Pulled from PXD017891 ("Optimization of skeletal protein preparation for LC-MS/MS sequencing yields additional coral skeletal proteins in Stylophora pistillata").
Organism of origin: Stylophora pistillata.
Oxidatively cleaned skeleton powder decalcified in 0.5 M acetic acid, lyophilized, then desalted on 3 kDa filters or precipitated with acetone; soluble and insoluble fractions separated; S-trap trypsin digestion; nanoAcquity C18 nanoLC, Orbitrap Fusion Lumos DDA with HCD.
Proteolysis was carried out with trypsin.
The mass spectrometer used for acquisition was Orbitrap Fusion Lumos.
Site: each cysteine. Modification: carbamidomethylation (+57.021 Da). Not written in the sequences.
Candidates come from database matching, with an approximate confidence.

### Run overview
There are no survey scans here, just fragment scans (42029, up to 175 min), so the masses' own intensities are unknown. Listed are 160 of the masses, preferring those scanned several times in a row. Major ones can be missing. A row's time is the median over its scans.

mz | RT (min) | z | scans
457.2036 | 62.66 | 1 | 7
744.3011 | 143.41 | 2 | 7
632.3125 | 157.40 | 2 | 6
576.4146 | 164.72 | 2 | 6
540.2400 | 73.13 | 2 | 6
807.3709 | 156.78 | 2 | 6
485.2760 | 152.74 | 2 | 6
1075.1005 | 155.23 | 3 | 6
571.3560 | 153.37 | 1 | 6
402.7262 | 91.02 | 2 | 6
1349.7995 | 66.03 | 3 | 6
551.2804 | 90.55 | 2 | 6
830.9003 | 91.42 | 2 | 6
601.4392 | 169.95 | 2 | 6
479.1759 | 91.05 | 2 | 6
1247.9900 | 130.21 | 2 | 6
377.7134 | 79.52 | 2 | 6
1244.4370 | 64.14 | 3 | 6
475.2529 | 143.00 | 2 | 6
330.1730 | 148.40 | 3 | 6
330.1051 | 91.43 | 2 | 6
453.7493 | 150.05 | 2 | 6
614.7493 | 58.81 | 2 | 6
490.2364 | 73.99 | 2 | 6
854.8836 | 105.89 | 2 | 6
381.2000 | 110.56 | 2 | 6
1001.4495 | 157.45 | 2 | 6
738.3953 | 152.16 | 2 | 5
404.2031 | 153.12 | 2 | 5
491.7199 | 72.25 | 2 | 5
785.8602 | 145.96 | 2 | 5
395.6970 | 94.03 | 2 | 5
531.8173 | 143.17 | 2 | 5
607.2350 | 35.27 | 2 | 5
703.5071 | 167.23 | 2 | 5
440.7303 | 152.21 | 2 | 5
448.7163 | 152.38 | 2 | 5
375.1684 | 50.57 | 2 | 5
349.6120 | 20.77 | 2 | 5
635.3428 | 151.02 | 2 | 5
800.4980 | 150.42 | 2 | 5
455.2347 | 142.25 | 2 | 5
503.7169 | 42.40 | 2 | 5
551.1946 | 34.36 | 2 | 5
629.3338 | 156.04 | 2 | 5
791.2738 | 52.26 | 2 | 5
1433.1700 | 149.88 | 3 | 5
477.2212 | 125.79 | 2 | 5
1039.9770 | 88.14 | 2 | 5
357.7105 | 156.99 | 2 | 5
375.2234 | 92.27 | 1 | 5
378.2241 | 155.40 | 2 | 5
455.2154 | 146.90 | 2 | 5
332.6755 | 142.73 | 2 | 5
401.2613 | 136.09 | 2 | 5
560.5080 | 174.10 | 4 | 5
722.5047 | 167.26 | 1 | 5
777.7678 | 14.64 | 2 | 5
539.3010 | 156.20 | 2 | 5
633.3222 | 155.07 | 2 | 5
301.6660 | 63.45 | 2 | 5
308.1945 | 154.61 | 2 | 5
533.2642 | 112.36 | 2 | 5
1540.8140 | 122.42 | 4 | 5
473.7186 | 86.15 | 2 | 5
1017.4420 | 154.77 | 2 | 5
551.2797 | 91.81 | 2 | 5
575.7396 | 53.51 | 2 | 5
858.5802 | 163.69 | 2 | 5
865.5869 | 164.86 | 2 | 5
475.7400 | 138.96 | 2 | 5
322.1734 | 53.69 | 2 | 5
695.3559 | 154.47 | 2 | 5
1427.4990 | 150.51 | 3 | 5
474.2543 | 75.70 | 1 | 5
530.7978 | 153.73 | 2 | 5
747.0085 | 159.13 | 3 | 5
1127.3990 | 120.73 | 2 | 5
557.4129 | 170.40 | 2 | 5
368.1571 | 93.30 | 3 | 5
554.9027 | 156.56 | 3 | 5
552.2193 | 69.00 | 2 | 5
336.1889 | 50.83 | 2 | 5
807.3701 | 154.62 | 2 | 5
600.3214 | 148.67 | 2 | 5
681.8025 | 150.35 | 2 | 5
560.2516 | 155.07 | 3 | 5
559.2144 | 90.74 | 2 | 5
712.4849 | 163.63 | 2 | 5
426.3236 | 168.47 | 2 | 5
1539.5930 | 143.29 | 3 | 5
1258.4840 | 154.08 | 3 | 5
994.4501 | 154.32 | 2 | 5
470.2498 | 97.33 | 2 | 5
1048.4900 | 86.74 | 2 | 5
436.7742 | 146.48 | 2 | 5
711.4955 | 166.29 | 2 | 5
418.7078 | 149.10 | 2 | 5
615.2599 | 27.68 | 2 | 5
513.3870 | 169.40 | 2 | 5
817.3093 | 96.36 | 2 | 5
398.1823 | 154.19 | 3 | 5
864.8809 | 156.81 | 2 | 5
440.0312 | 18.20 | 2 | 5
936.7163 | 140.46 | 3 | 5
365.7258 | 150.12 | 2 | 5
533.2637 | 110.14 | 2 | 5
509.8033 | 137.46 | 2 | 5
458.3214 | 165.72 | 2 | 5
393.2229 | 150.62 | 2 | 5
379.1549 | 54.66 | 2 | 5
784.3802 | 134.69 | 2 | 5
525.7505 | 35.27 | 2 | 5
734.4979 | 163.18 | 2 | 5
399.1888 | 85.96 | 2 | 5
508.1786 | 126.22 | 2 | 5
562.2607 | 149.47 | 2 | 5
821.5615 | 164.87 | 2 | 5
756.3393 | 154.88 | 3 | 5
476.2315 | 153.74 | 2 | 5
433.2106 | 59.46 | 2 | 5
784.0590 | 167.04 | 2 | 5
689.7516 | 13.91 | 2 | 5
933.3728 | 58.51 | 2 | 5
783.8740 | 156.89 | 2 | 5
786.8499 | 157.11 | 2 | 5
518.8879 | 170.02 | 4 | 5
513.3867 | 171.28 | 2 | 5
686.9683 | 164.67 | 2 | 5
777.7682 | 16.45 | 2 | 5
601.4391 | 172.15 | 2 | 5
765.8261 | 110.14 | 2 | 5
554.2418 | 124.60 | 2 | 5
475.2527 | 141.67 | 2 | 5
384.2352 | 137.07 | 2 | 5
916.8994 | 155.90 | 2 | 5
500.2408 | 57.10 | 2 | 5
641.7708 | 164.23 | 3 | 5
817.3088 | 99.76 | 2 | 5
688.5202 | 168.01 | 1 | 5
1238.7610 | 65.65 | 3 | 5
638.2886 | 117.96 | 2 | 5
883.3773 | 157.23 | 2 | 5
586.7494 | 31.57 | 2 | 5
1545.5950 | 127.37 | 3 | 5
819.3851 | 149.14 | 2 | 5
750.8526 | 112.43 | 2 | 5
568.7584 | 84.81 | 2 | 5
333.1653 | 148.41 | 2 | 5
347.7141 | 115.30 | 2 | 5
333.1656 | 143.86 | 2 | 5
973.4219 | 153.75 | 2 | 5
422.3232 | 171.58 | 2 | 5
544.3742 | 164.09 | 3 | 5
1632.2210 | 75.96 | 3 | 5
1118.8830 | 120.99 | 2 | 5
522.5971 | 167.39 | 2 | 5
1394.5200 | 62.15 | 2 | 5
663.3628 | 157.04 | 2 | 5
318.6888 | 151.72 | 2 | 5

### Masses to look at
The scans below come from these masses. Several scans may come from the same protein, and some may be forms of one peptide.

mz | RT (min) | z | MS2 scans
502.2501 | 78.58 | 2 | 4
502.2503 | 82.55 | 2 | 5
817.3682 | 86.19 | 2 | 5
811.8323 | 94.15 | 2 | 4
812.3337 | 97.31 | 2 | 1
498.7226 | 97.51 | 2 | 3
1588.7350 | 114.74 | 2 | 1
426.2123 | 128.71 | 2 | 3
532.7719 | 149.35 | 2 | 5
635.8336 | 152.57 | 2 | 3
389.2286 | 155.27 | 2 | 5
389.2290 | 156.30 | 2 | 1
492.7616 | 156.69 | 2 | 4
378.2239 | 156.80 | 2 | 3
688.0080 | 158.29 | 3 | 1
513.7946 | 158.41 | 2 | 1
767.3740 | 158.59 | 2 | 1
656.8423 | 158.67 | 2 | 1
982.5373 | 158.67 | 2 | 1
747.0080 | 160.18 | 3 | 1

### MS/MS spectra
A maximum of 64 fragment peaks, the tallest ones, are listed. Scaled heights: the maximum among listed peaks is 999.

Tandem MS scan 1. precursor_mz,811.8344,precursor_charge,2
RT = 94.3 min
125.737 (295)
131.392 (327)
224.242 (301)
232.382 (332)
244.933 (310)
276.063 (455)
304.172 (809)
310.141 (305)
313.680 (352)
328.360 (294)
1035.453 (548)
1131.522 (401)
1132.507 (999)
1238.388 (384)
Shortlist:
1. DCTNPPPSN(deam)GGAFCK | 60%
Source protein: Hemicentin-1 (HMCN1, A0A2B4SKM3), if the peptide is right
Peak assignments: 1035.45 [y10], 1132.51 [y11 +P], 276.06 [b2 +DC]

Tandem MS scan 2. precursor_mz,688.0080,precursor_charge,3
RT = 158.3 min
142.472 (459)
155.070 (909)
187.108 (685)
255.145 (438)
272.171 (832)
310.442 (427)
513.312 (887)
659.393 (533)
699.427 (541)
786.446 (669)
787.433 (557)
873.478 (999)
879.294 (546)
Shortlist:
1. EIGPLEDGSYGASSSVQLPR | 90%
Source protein: Hemicentin-1 (HMCN1, A0A2B4SKM3)
Peak assignments: 272.17 [y2 +PR], 513.31 [y4 +QL], 699.43 [y6 +SV], 786.45 [y7 +S], 873.48 [y8 +S], 255.15 [y2-NH3], 187.11 [internal SV]

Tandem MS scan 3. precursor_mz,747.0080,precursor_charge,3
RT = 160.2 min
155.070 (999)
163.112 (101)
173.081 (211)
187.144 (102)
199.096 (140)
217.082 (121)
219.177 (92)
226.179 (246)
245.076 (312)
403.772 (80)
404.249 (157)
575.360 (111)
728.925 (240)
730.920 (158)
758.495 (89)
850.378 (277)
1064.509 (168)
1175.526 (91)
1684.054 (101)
Shortlist:
1. DEKKENM(ox)PSNTMDISEQPK via the M+2 peak | 15%
2. DEKKENMPSNTM(ox)DISEQPK via the M+2 peak | 15%
3. DEKKENMPSNTMDISEQP(ox)K via the M+2 peak | 10%
4. DEKKENMP(ox)SNTMDISEQPK via the M+2 peak | 5%
Source protein: Iroquois-class homeodomain protein IRX-4 (Irx4, A0A2B4RJ06), if the peptide is right
Peak assignments for the first candidate: 245.08 [b2 +DE], 217.08 [a2]

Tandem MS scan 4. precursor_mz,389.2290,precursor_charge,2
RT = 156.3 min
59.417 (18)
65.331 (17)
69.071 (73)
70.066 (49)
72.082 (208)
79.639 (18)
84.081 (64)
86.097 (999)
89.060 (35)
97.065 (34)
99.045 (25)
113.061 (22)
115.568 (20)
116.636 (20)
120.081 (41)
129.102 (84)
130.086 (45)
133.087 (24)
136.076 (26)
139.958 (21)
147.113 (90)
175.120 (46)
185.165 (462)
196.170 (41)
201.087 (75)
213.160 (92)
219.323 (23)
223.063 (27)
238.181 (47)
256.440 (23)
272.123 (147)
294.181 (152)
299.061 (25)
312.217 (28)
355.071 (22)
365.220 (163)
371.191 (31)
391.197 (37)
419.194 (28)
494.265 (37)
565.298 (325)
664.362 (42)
Shortlist:
1. IVAEAFK | 98%
Source protein: Collagenase 3 (MMP13, A0A2B4SM34)
Peak assignments: 147.11 [y1 +K], 294.18 [y2 +F], 365.22 [y3 +A], 494.27 [y4 +E], 565.30 [y5 +A], 664.36 [y6 +V], 213.16 [b2 +IV], 129.10 [y1-H2O], 130.09 [y1-NH3], 185.17 [a2], 201.09 [internal AE], 272.12 [internal AEA], 371.19 [internal VAEA], 419.19 [internal AEAF], 72.08 [immonium V], 84.08 [immonium K-NH3], 86.10 [immonium L/I], 120.08 [immonium F]

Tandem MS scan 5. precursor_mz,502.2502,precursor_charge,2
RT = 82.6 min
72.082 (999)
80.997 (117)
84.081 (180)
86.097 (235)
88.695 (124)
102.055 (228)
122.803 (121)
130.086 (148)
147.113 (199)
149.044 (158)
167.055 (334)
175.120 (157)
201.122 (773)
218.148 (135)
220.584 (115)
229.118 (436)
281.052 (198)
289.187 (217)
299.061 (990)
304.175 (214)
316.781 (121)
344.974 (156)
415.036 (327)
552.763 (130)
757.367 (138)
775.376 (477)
Shortlist:
1. EVNPGTDAAK via the M+2 peak | 50%
2. VEEADELAK | 15%
Source protein: Uncharacterized protein (AWC38_SpisGene18094, A0A2B4RIY6), if the peptide is right
Peak assignments for the first candidate: 147.11 [y1 +K], 218.15 [y2 +A], 289.19 [y3 +A], 229.12 [b2 +EV], 130.09 [y1-NH3], 102.06 [a1], 201.12 [a2], 72.08 [immonium V], 84.08 [immonium K-NH3]

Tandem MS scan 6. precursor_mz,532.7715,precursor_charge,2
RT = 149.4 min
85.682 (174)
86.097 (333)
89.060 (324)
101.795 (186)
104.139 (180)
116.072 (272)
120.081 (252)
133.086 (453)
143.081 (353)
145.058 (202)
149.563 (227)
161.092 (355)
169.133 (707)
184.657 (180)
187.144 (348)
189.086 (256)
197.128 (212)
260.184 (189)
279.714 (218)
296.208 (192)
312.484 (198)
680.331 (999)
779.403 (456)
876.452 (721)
Shortlist:
1. STPVQETFR | 70%
Source protein: Transmembrane protease serine 9 (TMPRSS9, A0A2B4SA38), if the peptide is right
Peak assignments: 680.33 [y5], 779.40 [y6 +V], 876.45 [y7 +P], 189.09 [b2 +ST], 161.09 [a2], 120.08 [immonium F]

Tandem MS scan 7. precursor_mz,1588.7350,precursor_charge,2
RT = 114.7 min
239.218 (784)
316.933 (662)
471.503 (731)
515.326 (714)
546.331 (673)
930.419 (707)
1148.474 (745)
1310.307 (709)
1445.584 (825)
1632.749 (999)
Shortlist: no reliable match

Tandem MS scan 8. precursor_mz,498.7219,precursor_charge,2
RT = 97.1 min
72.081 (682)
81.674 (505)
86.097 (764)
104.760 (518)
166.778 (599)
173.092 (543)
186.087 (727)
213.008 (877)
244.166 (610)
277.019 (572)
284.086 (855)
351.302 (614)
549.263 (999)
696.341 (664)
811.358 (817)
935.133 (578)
Shortlist:
1. GQDFTGSER | 85%
Source protein: Hemicentin-1 (HMCN1, A0A2B4SKM3)
Peak assignments: 549.26 [y5], 696.34 [y6 +F], 811.36 [y7 +D], 186.09 [b2 +GQ], 284.09 [b3-NH3]

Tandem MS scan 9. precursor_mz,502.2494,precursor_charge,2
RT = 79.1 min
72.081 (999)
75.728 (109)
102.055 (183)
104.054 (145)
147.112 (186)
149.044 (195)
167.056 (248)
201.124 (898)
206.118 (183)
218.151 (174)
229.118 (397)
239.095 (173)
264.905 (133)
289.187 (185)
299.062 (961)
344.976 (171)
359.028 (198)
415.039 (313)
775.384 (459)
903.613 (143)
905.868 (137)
Shortlist:
1. EVNPGTDAAK via the M+2 peak | 40%
2. VEEADELAK | 20%
Source protein: Uncharacterized protein (AWC38_SpisGene18094, A0A2B4RIY6), if the peptide is right
Peak assignments for the first candidate: 147.11 [y1 +K], 218.15 [y2 +A], 289.19 [y3 +A], 229.12 [b2 +EV], 102.06 [a1], 201.12 [a2], 72.08 [immonium V]

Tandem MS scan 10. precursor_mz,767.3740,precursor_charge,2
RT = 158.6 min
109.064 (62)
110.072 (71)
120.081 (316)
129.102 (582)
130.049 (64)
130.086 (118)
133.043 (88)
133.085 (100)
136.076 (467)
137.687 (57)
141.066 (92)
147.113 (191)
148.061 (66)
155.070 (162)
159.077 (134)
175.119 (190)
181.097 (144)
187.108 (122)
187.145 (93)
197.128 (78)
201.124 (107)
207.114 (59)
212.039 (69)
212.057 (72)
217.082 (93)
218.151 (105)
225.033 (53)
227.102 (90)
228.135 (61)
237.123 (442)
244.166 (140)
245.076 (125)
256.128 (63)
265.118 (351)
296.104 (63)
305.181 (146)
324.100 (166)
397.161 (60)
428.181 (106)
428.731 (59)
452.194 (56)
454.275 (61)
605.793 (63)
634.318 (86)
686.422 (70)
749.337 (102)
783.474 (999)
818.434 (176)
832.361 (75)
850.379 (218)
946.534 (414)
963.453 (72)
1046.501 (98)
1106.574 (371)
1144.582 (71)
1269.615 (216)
Shortlist:
1. TYYCYPTTPVLR | 99%
Source protein: Vitellogenin (AWC38_SpisGene2954, A0A2B4SSW5)
Peak assignments: 175.12 [y1 +R], 686.42 [y6], 783.47 [y7 +P], 946.53 [y8 +Y], 1106.57 [y9 +C], 1269.62 [y10 +Y], 265.12 [b2 +TY], 428.18 [b3 +Y], 237.12 [a2], 197.13 [internal PV], 296.10 [internal YC-CO], 324.10 [internal YC], 133.04 [immonium C(cam)], 136.08 [immonium Y]

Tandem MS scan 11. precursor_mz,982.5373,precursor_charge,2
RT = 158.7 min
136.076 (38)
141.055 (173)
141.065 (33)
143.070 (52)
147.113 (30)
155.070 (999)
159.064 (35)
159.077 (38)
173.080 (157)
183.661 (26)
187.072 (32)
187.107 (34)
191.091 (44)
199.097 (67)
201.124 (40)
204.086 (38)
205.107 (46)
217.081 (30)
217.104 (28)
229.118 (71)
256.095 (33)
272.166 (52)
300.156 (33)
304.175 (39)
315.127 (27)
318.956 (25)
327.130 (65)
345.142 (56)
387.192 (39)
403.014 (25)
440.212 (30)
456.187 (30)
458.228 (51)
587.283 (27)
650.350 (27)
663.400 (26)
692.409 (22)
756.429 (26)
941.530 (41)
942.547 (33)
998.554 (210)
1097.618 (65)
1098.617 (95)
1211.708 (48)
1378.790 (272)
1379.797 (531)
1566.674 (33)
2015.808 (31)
Shortlist:
1. SAIDAQPALVGGPVLEDALK | 90%
Source protein: Hemicentin-1 (HMCN1, A0A2B4SKM3)
Peak assignments: 147.11 [y1 +K], 941.53 [y9], 998.55 [y10 +G], 1097.62 [y11 +V], 1378.79 [y14 +PAL], 159.08 [b2 +SA], 272.17 [b3 +I], 387.19 [b4 +D], 458.23 [b5 +A], 141.07 [b2-H2O], 440.21 [b5-H2O], 300.16 [internal AID]

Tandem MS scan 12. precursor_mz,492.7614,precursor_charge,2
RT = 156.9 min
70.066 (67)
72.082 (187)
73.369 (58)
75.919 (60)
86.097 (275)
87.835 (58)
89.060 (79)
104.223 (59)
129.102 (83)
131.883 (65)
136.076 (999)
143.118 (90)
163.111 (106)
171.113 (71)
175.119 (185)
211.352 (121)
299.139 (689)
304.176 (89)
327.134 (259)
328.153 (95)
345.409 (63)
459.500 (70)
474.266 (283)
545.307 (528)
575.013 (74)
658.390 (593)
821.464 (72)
Shortlist:
1. YYIAAVER | 99%
Source protein: Hephaestin (HEPH, A0A2B4SD74)
Peak assignments: 175.12 [y1 +R], 474.27 [y4 +AVE], 545.31 [y5 +A], 658.39 [y6 +I], 821.46 [y7 +Y], 327.13 [b2 +YY], 299.14 [a2], 143.12 [internal AV-CO], 171.11 [internal AV], 72.08 [immonium V], 86.10 [immonium L/I], 136.08 [immonium Y]

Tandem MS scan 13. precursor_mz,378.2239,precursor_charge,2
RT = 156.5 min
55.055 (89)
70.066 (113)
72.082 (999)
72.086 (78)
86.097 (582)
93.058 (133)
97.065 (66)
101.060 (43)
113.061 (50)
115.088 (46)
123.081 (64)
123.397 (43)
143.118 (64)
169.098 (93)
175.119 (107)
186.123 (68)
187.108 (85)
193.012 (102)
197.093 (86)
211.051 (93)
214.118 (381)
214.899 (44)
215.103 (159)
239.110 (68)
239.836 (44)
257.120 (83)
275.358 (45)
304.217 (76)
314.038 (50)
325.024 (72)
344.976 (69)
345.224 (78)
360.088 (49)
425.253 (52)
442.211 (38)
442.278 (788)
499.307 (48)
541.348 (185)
Shortlist:
1. VDVPVAR | 90%
Source protein: Tetratricopeptide repeat protein 28 (TTC28, A0A2B4RZ30)
Peak assignments: 175.12 [y1 +R], 345.22 [y3 +VA], 442.28 [y4 +P], 541.35 [y5 +V], 215.10 [b2 +VD], 425.25 [y4-NH3], 197.09 [b2-H2O], 187.11 [a2], 70.07 [immonium P], 72.08 [immonium V]

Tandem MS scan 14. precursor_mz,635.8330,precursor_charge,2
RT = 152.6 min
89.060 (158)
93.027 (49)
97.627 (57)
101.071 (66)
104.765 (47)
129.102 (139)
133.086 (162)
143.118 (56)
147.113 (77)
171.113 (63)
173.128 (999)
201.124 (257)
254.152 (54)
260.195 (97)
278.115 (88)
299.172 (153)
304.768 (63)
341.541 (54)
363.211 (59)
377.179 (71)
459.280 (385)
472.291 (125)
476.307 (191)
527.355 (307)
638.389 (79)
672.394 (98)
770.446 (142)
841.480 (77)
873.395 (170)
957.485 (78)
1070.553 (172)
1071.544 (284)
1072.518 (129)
Shortlist:
1. TVDNAN(deam)QPGLLK | 90%
2. TVDNANQ(deam)PGLLK | 10%
Source protein: CUB domain-containing protein (AWC38_SpisGene1633, A0A2B4SXD0)
Peak assignments for the first candidate: 147.11 [y1 +K], 260.20 [y2 +L], 527.36 [y5 +PGL], 770.45 [y7 +N(deam)Q], 841.48 [y8 +A], 1070.55 [y10 +DN], 201.12 [b2 +TV], 129.10 [y1-H2O], 638.39 [y6-NH3], 173.13 [a2], 143.12 [internal GL-CO], 171.11 [internal GL], 101.07 [immonium Q]

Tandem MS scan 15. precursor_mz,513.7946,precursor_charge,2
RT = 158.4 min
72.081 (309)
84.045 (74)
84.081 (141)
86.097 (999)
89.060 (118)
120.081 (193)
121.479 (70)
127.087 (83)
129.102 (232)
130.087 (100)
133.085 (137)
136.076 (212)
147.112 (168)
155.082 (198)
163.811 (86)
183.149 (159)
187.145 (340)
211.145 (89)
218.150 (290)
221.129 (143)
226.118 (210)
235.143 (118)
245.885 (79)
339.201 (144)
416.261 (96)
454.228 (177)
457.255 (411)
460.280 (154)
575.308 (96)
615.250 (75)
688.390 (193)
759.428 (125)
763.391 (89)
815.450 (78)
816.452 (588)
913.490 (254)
Shortlist:
1. IPGAIDLQ(deam)AK | 98%
Source protein: Hemicentin-1 (HMCN1, A0A2B4SKM3)
Peak assignments: 147.11 [y1 +K], 218.15 [y2 +A], 460.28 [y4 +LQ(deam)], 575.31 [y5 +D], 688.39 [y6 +I], 759.43 [y7 +A], 816.45 [y8 +G], 913.49 [y9 +P], 457.26 [y9++], 211.15 [b2 +IP], 339.20 [b4 +GA], 129.10 [y1-H2O], 130.09 [y1-NH3], 183.15 [a2], 127.09 [internal PG-CO], 155.08 [internal PG], 226.12 [internal PGA], 454.23 [internal PGAID], 84.08 [immonium K-NH3], 86.10 [immonium L/I]

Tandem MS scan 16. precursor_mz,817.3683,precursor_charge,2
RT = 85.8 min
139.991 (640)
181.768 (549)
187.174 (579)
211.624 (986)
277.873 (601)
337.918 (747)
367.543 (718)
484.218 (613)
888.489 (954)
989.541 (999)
Shortlist: unknown

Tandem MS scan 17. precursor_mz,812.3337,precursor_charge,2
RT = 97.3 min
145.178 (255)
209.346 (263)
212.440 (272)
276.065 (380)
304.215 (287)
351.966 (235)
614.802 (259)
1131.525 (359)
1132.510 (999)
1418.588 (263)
Shortlist:
1. DCTNPPPSN(deam)GGAFCK via the M+1 peak | 50%
2. DCTN(deam)PPPSNGGAFCK via the M+1 peak | 10%
Source protein: Hemicentin-1 (HMCN1, A0A2B4SKM3), if the peptide is right
Peak assignments for the first candidate: 1132.51 [y11], 276.07 [b2 +DC]

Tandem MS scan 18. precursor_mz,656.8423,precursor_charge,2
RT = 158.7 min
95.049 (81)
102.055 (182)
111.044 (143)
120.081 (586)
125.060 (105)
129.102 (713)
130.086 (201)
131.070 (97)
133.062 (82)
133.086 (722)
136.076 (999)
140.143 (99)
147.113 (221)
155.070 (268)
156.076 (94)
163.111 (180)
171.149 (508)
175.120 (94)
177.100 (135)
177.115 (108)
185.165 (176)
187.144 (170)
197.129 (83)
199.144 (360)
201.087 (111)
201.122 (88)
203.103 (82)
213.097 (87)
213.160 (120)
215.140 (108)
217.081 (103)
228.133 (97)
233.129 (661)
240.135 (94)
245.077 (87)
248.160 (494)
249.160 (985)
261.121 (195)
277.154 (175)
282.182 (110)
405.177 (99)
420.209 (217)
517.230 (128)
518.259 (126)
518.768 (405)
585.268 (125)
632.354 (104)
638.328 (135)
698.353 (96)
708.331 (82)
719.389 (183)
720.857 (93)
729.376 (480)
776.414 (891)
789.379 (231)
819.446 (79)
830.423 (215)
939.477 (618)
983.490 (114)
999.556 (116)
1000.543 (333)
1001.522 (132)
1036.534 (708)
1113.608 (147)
Shortlist:
1. LYPYGSLVGDTK | 99%
Source protein: Mucin-4 (MUC4, A0A2B4RR96)
Peak assignments: 147.11 [y1 +K], 248.16 [y2 +T], 420.21 [y4 +GD], 632.35 [y6 +LV], 719.39 [y7 +S], 776.41 [y8 +G], 939.48 [y9 +Y], 1036.53 [y10 +P], 518.77 [y10++], 277.15 [b2 +LY], 129.10 [y1-H2O], 130.09 [y1-NH3], 249.16 [a2], 405.18 [internal PYGS], 518.26 [internal PYGSL], 136.08 [immonium Y]

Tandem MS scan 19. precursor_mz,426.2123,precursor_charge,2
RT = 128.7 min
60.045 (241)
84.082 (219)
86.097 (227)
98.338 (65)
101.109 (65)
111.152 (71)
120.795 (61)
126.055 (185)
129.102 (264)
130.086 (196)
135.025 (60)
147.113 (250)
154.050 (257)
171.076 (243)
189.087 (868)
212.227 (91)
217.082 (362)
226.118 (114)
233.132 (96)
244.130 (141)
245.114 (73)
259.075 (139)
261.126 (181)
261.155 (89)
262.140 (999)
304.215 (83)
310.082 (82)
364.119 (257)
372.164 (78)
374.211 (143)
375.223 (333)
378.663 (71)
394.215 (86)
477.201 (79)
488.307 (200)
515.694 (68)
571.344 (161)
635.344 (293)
Shortlist:
1. M(ox)ESLEVK | 55%
Source protein: Polycystic kidney disease protein 1-like 2 (Pkd1l2, A0A2B4RL51), if the peptide is right
Peak assignments: 147.11 [y1 +K], 375.22 [y3 +EV], 488.31 [y4 +L], 364.12 [b3 +M(ox)ES], 477.20 [b4 +L], 129.10 [y1-H2O], 130.09 [y1-NH3], 259.08 [b2-H2O], 394.22 [prec-CH4SO++], 60.05 [immonium S], 84.08 [immonium K-NH3], 86.10 [immonium L/I], 101.11 [immonium K]

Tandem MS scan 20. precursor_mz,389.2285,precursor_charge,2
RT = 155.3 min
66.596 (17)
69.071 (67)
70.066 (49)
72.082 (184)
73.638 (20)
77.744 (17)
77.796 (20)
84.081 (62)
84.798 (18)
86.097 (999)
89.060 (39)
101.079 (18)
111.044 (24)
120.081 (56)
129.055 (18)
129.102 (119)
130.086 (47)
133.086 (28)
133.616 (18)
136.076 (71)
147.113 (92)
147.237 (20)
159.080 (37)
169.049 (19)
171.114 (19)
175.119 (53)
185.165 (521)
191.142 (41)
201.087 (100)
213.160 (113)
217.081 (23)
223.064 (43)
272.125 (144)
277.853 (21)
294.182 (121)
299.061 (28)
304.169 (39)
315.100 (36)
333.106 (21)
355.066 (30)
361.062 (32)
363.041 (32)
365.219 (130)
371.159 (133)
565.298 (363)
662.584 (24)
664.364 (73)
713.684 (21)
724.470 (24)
The same precursor as scan 4. The peaks in common include that scan's b2, y1, y2, y3, y5 and y6.
Shortlist:
1. IVAEAFK | 90%
Source protein: Collagenase 3 (MMP13, A0A2B4SM34)
Peak assignments: 147.11 [y1 +K], 294.18 [y2 +F], 365.22 [y3 +A], 565.30 [y5 +AE], 664.36 [y6 +V], 213.16 [b2 +IV], 129.10 [y1-H2O], 130.09 [y1-NH3], 185.17 [a2], 171.11 [internal VA], 201.09 [internal AE], 272.13 [internal AEA], 72.08 [immonium V], 84.08 [immonium K-NH3], 86.10 [immonium L/I], 120.08 [immonium F]

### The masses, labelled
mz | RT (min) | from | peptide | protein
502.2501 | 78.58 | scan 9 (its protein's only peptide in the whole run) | EVNPGTDAAK via the M+2 peak (only a guess) | Uncharacterized protein (A0A2B4RIY6), if the peptide is right (rests on one peptide)
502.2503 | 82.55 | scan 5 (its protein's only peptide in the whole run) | EVNPGTDAAK via the M+2 peak (uncertain) | Uncharacterized protein (A0A2B4RIY6), if the peptide is right (rests on one peptide)
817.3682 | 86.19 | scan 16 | unknown | -
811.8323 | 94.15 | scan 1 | DCTNPPPSN(deam)GGAFCK (uncertain) | HMCN1, if the peptide is right
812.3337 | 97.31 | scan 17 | DCTNPPPSN(deam)GGAFCK via the M+1 peak (only a guess) | HMCN1, if the peptide is right
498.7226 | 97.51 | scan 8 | GQDFTGSER | HMCN1
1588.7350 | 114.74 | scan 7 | unknown | -
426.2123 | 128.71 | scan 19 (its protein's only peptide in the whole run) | M(ox)ESLEVK (uncertain) | Pkd1l2, if the peptide is right (rests on one peptide)
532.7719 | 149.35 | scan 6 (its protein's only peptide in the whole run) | STPVQETFR (uncertain) | TMPRSS9, if the peptide is right (rests on one peptide)
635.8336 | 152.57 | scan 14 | TVDNAN(deam)QPGLLK (site uncertain) | CUB domain-containing protein (A0A2B4SXD0)
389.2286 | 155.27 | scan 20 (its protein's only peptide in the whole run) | IVAEAFK | MMP13 (rests on one peptide)
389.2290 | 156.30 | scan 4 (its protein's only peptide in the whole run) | IVAEAFK | MMP13 (rests on one peptide)
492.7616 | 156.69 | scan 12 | YYIAAVER | HEPH
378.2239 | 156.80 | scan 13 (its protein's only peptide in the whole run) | VDVPVAR | TTC28 (rests on one peptide)
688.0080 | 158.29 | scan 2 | EIGPLEDGSYGASSSVQLPR | HMCN1
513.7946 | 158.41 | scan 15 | IPGAIDLQ(deam)AK | HMCN1
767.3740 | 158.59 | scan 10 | TYYCYPTTPVLR | Vitellogenin (A0A2B4SSW5)
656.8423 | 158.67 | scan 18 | LYPYGSLVGDTK | MUC4
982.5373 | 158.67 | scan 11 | SAIDAQPALVGGPVLEDALK | HMCN1
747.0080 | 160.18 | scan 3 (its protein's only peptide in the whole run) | DEKKENM(ox)PSNTMDISEQPK via the M+2 peak (only a guess) | Irx4, if the peptide is right (rests on one peptide)

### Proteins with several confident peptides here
- Scans 2, 8, 11 and 15: 4 peptides of Hemicentin-1 (HMCN1, A0A2B4SKM3). These scans cover residues 524-543, 716-725, 1065-1084 and 1128-1136 of its 1532 residues. Scans 1 and 17 may belong here too.